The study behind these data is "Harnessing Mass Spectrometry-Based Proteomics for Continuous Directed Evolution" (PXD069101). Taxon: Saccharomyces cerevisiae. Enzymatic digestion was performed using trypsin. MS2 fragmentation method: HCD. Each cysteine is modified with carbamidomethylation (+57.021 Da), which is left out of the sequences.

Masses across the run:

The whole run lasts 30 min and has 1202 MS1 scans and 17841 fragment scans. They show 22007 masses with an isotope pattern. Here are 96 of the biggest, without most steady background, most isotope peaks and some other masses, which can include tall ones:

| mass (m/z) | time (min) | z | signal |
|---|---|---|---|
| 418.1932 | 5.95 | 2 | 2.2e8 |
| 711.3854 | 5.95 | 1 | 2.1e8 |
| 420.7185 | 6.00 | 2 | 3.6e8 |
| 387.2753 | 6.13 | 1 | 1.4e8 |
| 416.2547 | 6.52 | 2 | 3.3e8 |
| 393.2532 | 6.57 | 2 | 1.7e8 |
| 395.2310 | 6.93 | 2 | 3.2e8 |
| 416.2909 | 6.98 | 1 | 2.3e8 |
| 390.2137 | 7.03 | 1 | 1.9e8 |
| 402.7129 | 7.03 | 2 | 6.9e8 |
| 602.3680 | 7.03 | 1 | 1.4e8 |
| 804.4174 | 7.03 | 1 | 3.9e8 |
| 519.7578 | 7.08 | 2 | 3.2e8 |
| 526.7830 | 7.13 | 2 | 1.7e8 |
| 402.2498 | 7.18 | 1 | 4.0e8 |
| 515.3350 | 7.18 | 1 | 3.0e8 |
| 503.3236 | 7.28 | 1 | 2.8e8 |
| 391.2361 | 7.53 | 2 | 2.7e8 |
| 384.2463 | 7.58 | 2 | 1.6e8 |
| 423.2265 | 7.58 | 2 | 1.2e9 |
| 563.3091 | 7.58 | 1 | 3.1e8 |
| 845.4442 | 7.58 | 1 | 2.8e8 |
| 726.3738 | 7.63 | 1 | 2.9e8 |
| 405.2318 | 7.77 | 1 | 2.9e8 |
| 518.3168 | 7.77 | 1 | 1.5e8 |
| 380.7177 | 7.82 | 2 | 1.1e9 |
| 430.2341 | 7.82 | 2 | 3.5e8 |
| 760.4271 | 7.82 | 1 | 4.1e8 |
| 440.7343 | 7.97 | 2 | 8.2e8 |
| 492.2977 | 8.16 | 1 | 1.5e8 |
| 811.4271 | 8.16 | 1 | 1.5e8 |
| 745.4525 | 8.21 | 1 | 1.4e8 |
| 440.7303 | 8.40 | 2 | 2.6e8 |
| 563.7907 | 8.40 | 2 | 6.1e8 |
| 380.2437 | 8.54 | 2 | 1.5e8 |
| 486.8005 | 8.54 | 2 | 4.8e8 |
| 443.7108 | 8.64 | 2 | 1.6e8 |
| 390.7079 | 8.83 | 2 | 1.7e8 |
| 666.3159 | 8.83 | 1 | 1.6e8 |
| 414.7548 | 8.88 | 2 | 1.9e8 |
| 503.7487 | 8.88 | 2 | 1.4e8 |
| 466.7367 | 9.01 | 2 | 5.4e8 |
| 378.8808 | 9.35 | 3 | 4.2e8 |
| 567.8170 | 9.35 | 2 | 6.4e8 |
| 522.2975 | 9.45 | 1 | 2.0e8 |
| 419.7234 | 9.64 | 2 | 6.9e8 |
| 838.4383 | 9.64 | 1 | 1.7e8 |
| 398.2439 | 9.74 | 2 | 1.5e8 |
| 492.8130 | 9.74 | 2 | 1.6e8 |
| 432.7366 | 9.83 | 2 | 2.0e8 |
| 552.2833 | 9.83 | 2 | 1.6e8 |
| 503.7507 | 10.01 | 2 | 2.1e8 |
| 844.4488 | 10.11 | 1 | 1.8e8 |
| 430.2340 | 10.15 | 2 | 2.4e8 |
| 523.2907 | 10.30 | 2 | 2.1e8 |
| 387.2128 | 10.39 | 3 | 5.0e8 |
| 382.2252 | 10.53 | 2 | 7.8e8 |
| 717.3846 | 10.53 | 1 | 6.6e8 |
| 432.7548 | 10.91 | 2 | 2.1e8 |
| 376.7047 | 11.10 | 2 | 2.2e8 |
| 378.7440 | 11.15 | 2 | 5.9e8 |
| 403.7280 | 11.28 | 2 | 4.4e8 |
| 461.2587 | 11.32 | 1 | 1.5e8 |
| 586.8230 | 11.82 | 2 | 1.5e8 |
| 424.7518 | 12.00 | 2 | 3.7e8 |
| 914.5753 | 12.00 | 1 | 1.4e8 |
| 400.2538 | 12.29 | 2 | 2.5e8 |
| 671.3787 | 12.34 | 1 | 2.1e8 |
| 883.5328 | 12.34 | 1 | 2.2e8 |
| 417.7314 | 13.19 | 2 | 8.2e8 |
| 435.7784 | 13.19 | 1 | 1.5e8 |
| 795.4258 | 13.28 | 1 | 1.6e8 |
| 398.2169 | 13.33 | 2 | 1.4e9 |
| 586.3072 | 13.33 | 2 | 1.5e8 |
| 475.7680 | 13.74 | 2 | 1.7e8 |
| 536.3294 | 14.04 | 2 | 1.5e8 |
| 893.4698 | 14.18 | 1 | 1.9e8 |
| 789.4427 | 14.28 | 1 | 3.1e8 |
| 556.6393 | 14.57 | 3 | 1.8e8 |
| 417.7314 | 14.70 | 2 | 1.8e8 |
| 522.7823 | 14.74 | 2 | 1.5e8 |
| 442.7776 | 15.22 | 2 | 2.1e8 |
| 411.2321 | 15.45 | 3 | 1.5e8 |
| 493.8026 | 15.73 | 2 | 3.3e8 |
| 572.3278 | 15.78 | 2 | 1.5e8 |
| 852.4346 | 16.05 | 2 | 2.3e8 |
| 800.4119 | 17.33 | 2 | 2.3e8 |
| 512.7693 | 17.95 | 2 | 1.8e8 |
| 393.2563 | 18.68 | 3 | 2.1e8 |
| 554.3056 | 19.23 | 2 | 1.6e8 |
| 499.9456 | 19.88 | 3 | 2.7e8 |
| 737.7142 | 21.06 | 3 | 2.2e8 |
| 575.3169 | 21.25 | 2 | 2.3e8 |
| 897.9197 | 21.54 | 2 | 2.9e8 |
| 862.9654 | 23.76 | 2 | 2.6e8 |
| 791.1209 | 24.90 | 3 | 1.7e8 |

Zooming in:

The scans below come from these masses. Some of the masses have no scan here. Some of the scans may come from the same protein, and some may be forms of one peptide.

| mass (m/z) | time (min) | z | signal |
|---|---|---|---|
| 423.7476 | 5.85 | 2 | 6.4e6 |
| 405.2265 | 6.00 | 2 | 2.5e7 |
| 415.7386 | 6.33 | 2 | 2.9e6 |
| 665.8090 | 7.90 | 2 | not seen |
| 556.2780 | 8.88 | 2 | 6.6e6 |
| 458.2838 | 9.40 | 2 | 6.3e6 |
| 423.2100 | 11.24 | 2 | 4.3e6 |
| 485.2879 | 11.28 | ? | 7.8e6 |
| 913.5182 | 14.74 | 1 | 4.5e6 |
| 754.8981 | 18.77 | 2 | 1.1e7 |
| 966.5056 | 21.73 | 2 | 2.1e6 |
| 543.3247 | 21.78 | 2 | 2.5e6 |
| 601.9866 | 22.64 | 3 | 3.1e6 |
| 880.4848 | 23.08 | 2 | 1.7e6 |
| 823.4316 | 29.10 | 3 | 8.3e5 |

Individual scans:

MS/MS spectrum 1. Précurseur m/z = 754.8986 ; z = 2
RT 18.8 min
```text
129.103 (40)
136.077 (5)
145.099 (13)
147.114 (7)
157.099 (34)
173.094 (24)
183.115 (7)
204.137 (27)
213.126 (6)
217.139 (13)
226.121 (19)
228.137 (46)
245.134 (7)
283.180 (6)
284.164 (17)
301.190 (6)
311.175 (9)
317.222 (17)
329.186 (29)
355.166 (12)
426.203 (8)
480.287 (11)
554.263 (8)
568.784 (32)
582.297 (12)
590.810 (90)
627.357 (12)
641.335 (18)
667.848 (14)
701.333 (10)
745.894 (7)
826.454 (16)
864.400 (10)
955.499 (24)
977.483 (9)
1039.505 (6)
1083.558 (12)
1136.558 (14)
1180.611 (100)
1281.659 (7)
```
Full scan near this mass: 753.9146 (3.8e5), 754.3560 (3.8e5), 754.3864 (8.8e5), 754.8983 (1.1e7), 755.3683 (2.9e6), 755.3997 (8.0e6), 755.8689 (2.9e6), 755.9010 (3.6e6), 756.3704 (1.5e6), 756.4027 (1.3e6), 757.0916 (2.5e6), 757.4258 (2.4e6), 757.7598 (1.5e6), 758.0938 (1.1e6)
Annotation: 147.114 = y1+ +K, 204.137 = y2+ +G, 317.222 = y3+ +L, 480.287 = y4+ +Y, 627.357 = y5+ +F, 826.454 = y7+ +AQ, 955.499 = y8+ +E, 1083.558 = y9+ +Q, 1180.611 = y10+ +P, 590.810 = y10++, 1281.659 = y11+ +T, 641.335 = y11++, 157.099 = b2+ +GV, 228.137 = b3+ +A, 329.186 = b4+ +T, 582.297 = y10-NH3++, 667.848 = y12-H2O++, 311.175 = b4-H2O+, 129.103 = a2+, 301.190 = a4+, 745.894 = precursor-H2O++, 145.099 = int. AT-CO, 173.094 = int. AT, 226.121 = int. PQ, 355.166 = int. PQE, 426.203 = int. PQEA, 554.263 = int. PQEAQ, 701.333 = int. PQEAQF, 136.077 = imm Y
Rank 1: GVATPQEAQFYLGK
How sure: near certain, 99%
From: Large ribosomal subunit protein eL33B (RPL33B, P41056)

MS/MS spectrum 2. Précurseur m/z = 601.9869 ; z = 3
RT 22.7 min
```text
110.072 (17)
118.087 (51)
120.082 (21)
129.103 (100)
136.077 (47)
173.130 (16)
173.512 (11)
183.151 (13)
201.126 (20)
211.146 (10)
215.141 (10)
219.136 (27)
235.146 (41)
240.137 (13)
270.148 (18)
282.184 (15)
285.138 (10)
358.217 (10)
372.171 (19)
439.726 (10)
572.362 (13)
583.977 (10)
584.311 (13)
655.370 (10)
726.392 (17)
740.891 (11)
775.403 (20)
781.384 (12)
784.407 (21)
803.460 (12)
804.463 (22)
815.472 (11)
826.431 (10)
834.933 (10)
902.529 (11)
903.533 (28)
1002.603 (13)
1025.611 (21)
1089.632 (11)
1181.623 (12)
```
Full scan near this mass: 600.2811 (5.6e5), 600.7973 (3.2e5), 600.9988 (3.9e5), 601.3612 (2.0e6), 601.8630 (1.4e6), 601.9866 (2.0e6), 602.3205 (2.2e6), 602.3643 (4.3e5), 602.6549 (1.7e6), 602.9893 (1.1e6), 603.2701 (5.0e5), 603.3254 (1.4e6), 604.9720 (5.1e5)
Annotation: 118.087 = y1+ +V, 219.136 = y2+ +T, 201.126 = y2-H2O+, 726.392 = b6-H2O+, 740.891 = b14-H2O++, 784.407 = b15-H2O++, 834.933 = b16-H2O++, 110.072 = imm H, 120.082 = imm F
Rank 1: EEKPLFLVFHGGSGSTV
How sure: toss-up, 40%
From: Fructose-bisphosphate aldolase (FBA1, P14540), if the peptide is right

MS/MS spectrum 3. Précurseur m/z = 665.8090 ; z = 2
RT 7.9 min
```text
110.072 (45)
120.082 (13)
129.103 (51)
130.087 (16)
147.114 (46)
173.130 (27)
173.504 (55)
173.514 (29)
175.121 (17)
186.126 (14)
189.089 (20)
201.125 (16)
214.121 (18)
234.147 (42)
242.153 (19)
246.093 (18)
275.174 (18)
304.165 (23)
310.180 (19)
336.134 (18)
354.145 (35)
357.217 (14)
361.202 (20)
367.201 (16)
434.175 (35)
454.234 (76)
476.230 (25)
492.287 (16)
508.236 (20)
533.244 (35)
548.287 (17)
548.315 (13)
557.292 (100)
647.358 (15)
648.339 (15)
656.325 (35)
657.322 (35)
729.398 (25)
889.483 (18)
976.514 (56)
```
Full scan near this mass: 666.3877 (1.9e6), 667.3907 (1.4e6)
Annotation: 175.121 = y1+ +R, 508.236 = y9++, 201.125 = b2+ +SL, 173.130 = a2+
Rank 1: SLDPNDNNTANR
How sure: very likely, 90%
From: Ubiquitin-conjugating enzyme E2 1 (UBC1, P21734)

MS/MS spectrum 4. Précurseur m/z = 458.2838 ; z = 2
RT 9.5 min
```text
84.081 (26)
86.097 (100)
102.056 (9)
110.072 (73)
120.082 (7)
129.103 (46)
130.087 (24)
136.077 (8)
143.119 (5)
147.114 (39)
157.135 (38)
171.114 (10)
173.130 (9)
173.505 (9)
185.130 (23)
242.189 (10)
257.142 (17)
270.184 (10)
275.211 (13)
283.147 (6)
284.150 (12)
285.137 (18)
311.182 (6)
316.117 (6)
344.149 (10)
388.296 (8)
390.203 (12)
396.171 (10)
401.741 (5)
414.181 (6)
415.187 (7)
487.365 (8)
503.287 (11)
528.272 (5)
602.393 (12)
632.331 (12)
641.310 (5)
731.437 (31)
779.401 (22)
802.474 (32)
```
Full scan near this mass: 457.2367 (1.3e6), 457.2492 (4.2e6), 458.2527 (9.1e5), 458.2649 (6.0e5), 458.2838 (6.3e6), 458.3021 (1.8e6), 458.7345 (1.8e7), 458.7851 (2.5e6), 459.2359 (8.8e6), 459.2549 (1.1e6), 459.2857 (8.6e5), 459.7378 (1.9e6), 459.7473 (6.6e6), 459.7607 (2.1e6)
Annotation: 147.114 = y1+ +K, 275.211 = y2+ +K, 388.296 = y3+ +L, 487.365 = y4+ +V, 602.393 = y5+ +D, 731.437 = y6+ +E, 802.474 = y7+ +A, 401.741 = y7++, 185.130 = b2+ +LA, 528.272 = b5+ +EDV, 129.103 = y1-H2O+, 130.087 = y1-NH3+, 157.135 = a2+, 242.189 = int. LK, 316.117 = int. AED, 344.149 = int. EDV, 415.187 = int. AEDV, 84.081 = imm K-NH3, 86.097 = imm L/I, 102.056 = imm E
Rank 1: LAEDVLKK
How sure: near certain, 99%
From: Mannose-1-phosphate guanyltransferase (PSA1, P41940)
Likely interfering peptide: HFELGGEK/2 at m/z 458.73, with 285.137 = b2+, 390.203 = y4+, 414.181 = b3+, 503.287 = y5+, 632.331 = y6+, 641.310 = b6+, 779.401 = y7+

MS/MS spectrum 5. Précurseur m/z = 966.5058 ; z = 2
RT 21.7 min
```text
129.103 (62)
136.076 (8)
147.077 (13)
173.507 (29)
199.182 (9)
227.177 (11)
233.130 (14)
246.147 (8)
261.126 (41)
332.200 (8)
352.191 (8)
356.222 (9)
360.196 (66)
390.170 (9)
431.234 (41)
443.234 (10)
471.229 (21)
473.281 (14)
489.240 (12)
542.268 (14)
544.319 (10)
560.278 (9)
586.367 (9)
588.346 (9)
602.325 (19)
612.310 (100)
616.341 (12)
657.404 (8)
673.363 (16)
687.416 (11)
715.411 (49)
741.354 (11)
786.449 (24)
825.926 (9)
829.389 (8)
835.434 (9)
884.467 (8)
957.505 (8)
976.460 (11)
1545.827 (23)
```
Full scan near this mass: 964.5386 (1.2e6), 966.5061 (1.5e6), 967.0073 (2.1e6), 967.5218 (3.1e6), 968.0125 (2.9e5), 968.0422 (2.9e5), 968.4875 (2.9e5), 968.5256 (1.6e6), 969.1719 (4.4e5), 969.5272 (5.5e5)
Annotation: 147.077 = y1+ +Q, 246.147 = y2+ +V, 829.389 = y9+, 976.460 = y10+ +F, 1545.827 = y15+, 560.278 = y6-H2O+, 835.434 = b16-NH3++, 884.467 = b17-H2O++, 957.505 = precursor-H2O++
Rank 1: EEKPLFLVFHGGSGSTVQ
How sure: likely, 75%
From: Fructose-bisphosphate aldolase (FBA1, P14540), if the peptide is right

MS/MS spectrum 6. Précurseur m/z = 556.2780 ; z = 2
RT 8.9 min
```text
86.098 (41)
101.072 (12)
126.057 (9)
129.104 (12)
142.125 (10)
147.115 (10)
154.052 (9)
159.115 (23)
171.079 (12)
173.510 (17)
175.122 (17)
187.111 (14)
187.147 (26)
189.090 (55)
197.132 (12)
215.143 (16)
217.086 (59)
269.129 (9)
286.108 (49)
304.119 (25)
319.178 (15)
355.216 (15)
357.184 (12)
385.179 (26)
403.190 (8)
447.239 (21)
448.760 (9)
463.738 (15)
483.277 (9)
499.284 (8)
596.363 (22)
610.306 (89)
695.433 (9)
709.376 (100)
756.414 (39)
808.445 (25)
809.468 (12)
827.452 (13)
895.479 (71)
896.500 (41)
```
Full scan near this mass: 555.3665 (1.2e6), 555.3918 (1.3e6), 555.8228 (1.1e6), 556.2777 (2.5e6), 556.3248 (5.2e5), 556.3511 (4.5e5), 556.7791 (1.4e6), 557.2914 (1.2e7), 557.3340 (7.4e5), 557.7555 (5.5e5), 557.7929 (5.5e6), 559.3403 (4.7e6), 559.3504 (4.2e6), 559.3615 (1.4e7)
Annotation: 175.122 = y1+ +R, 319.178 = y3+ +GS, 447.239 = y4+ +Q, 610.306 = y5+ +Y, 709.376 = y6+ +V, 808.445 = y7+ +V, 895.479 = y8+ +S, 217.086 = b2+ +SE, 304.119 = b3+ +S, 403.190 = b4+ +V, 286.108 = b3-H2O+, 385.179 = b4-H2O+, 189.090 = a2+, 159.115 = int. SV-CO, 187.111 = int. SV, 101.072 = imm Q
Rank 1: SESVVYQGSR
How sure: near certain, 99%
From: Protein disulfide-isomerase (PDI1, P17967)
Likely interfering peptide: LTSNVLQHAK/2 at m/z 555.82, with 147.115 = y1+, 215.143 = b2+, 355.216 = y3+, 483.277 = y4+, 596.363 = y5+, 695.433 = y6+

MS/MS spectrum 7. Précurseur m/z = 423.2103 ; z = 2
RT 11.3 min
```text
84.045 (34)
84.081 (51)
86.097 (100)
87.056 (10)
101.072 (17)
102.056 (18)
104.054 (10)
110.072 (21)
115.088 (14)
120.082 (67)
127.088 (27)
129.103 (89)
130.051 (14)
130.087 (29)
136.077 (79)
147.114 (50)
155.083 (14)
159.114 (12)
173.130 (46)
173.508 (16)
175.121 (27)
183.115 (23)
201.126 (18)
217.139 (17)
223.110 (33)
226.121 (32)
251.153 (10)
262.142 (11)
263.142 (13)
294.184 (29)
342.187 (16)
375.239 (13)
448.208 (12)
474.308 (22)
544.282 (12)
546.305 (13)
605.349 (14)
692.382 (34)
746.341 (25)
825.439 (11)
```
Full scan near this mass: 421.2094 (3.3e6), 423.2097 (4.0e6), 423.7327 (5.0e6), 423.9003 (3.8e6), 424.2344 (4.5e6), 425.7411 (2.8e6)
Annotation: 147.114 = y1+ +K, 294.184 = y2+ +F, 544.282 = y4+ +SY, 746.341 = y6+ +SD, 129.103 = y1-H2O+, 130.087 = y1-NH3+, 159.114 = a2+, 84.081 = imm K-NH3, 120.082 = imm F, 136.077 = imm Y
Rank 1: VSDSYFK
How sure: near certain, 98%
From: Inorganic phosphate transporter PHO86 (PHO86, P46956)

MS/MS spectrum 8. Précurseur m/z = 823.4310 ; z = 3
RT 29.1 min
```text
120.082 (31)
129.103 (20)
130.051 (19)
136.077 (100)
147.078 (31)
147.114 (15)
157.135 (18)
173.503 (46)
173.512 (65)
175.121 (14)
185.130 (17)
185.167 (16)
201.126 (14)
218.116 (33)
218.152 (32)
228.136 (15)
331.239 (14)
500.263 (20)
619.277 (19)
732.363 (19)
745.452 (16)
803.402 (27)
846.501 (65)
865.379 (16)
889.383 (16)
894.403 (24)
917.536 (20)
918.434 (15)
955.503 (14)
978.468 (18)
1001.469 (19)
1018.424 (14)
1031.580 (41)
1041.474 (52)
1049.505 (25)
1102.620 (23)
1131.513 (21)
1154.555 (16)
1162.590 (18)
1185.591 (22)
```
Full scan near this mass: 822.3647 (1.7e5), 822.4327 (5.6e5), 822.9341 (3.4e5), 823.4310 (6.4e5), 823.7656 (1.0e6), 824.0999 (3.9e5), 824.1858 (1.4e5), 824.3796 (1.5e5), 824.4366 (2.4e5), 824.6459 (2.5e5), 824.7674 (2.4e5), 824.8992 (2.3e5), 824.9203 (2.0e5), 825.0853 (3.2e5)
Annotation: 147.114 = y1+ +K, 218.152 = y2+ +A, 331.239 = y3+ +I, 745.452 = y7+, 846.501 = y8+ +T, 917.536 = y9+ +A, 1031.580 = y10+ +N, 1102.620 = y11+ +A, 185.130 = b2+ +LA, 803.402 = b7+, 129.103 = y1-H2O+, 201.126 = y2-NH3+, 1185.591 = b11-H2O+, 157.135 = a2+, 619.277 = int. PTYQE, 732.363 = int. PTYQEL, 136.077 = imm Y
Rank 1: LAPTYQELADTYANATSDVLIAK
How sure: very likely, 90%
From: Protein disulfide-isomerase (PDI1, P17967)

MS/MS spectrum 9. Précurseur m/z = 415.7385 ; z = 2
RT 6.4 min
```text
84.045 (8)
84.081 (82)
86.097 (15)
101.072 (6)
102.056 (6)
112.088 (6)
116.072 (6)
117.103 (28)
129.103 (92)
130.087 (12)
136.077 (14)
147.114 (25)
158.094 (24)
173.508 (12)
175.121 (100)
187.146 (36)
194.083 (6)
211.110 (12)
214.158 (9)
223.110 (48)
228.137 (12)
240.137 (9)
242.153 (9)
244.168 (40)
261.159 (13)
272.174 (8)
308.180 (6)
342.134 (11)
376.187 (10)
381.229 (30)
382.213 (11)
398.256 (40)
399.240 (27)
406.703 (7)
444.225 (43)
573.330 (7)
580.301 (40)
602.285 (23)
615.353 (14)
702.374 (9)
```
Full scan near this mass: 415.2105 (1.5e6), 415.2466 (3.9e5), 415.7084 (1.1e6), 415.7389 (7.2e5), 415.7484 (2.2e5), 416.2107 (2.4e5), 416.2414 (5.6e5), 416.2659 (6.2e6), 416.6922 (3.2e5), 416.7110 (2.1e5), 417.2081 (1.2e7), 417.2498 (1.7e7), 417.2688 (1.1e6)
Annotation: 147.114 = y1+ +K, 244.168 = y2+ +P, 573.330 = y5+ +VTE, 702.374 = y6+ +E, 129.103 = y1-H2O+, 130.087 = y1-NH3+, 240.137 = b2-H2O+, 84.045 = imm E-H2O, 84.081 = imm K-NH3, 102.056 = imm E
Rank 1: KEVTEPK
How sure: very likely, 90%
From: Dihydrolipoyllysine-residue succinyltransferase component of 2-oxoglutarate dehydrogenase complex, mitochondrial (KGD2, P19262)

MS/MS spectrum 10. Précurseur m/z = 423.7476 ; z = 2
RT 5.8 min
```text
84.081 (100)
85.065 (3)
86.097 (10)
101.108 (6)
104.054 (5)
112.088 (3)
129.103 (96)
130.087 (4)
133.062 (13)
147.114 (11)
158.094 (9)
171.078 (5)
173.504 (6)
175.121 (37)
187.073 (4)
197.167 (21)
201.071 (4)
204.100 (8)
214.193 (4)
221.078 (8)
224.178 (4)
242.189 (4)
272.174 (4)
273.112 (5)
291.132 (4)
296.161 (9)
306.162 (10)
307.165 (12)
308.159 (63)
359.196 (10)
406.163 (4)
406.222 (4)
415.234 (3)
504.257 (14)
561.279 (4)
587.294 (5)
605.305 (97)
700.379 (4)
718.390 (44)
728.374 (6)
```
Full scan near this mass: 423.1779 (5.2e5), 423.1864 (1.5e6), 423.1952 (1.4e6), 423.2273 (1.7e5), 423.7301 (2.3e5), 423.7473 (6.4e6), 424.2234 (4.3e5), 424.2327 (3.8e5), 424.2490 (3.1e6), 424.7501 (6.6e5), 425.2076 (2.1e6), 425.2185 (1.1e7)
Annotation: 175.121 = y1+ +R, 504.257 = y4+ +SNQ, 605.305 = y5+ +T, 718.390 = y6+ +I, 242.189 = b2+ +KI, 158.094 = y1-NH3+, 587.294 = y5-H2O+, 700.379 = y6-H2O+, 224.178 = b2-H2O+, 101.108 = a1+, 214.193 = a2+, 415.234 = precursor-NH3++, 84.081 = imm K-NH3, 86.097 = imm L/I, 112.088 = imm R-NH3
Rank 1: KITSNQR
How sure: near certain, 99%
From: Phosphoglycerate kinase (PGK1, P00560)

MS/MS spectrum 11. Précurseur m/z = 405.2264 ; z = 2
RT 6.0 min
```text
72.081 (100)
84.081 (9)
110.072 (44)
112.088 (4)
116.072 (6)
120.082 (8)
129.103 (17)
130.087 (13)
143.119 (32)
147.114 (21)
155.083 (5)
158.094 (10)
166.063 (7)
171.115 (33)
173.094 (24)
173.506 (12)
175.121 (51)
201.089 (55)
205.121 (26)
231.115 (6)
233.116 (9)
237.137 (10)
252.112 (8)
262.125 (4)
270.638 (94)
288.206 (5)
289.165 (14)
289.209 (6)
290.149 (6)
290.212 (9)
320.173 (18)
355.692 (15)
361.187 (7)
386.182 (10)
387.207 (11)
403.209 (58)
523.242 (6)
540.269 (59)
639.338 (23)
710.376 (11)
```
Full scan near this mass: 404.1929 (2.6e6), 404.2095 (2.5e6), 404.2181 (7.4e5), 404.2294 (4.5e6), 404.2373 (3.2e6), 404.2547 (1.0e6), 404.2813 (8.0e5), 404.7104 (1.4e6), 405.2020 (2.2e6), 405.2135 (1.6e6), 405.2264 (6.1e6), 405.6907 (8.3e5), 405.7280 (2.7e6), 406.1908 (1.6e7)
Annotation: 175.121 = y1+ +R, 289.165 = y3+ +GG, 403.209 = y4+ +N, 540.269 = y5+ +H, 270.638 = y5++, 639.338 = y6+ +V, 320.173 = y6++, 710.376 = y7+ +A, 355.692 = y7++, 171.115 = b2+ +VA, 158.094 = y1-NH3+, 386.182 = y4-NH3+, 523.242 = y5-NH3+, 262.125 = y5-NH3++, 143.119 = a2+, 237.137 = int. VH, 252.112 = int. HN, 72.081 = imm V, 110.072 = imm H, 112.088 = imm R-NH3
Rank 1: VAVHNGGR
How sure: near certain, 99%
From: Large ribosomal subunit protein uL6A (RPL9A, P05738)

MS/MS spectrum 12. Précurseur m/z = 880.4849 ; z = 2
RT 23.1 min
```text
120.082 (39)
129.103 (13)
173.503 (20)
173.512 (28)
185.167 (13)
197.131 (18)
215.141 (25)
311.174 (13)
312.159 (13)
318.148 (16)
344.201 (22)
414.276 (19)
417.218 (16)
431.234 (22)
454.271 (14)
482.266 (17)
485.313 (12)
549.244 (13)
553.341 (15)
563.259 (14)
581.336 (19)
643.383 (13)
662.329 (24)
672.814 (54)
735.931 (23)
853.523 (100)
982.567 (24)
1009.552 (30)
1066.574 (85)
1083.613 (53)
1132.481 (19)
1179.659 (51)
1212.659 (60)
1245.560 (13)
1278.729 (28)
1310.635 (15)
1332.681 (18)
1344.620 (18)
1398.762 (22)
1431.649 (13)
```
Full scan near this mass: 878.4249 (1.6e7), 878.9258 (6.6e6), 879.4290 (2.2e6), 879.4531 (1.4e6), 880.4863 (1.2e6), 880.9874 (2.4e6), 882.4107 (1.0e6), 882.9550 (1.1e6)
Annotation: 414.276 = y4+, 485.313 = y5+ +A, 643.383 = y7+ +GT, 853.523 = y9+ +PL, 982.567 = y10+ +E, 1083.613 = y11+ +T, 1212.659 = y12+ +E, 1398.762 = y14+ +SV, 215.141 = b2+ +IT, 129.103 = y1-H2O+, 197.131 = b2-H2O+, 344.201 = b3-H2O+, 431.234 = b4-H2O+, 120.082 = imm F
Rank 1: ITFSVETEPLGTAGPLK
How sure: near certain, 99%
From: Mannose-1-phosphate guanyltransferase (PSA1, P41940)

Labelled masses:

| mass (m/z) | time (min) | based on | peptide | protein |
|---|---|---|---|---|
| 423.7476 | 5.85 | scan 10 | KITSNQR | PGK1 |
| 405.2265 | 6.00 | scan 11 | VAVHNGGR | RPL9A |
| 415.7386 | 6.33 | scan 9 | KEVTEPK | KGD2 |
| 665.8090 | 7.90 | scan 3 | SLDPNDNNTANR | UBC1 |
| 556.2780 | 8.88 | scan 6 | SESVVYQGSR | PDI1 |
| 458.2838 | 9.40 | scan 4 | LAEDVLKK | PSA1 |
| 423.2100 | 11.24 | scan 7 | VSDSYFK | PHO86 |
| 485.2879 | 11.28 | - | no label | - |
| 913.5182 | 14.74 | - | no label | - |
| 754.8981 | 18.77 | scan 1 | GVATPQEAQFYLGK | RPL33B |
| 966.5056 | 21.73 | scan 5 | EEKPLFLVFHGGSGSTVQ (uncertain) | FBA1, if the peptide is right |
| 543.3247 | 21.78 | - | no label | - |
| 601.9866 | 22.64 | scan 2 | EEKPLFLVFHGGSGSTV (only a guess) | FBA1, if the peptide is right |
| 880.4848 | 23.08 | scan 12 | ITFSVETEPLGTAGPLK | PSA1 |
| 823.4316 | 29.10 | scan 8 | LAPTYQELADTYANATSDVLIAK | PDI1 |

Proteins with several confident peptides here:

- Scans 4 and 12: 2 peptides of Mannose-1-phosphate guanyltransferase (PSA1, P41940). These scans cover residues 75-99 of its 361 residues.
- Scans 6 and 8: 2 peptides of Protein disulfide-isomerase (PDI1, P17967). These scans cover residues 412-434 and 462-471 of its 522 residues.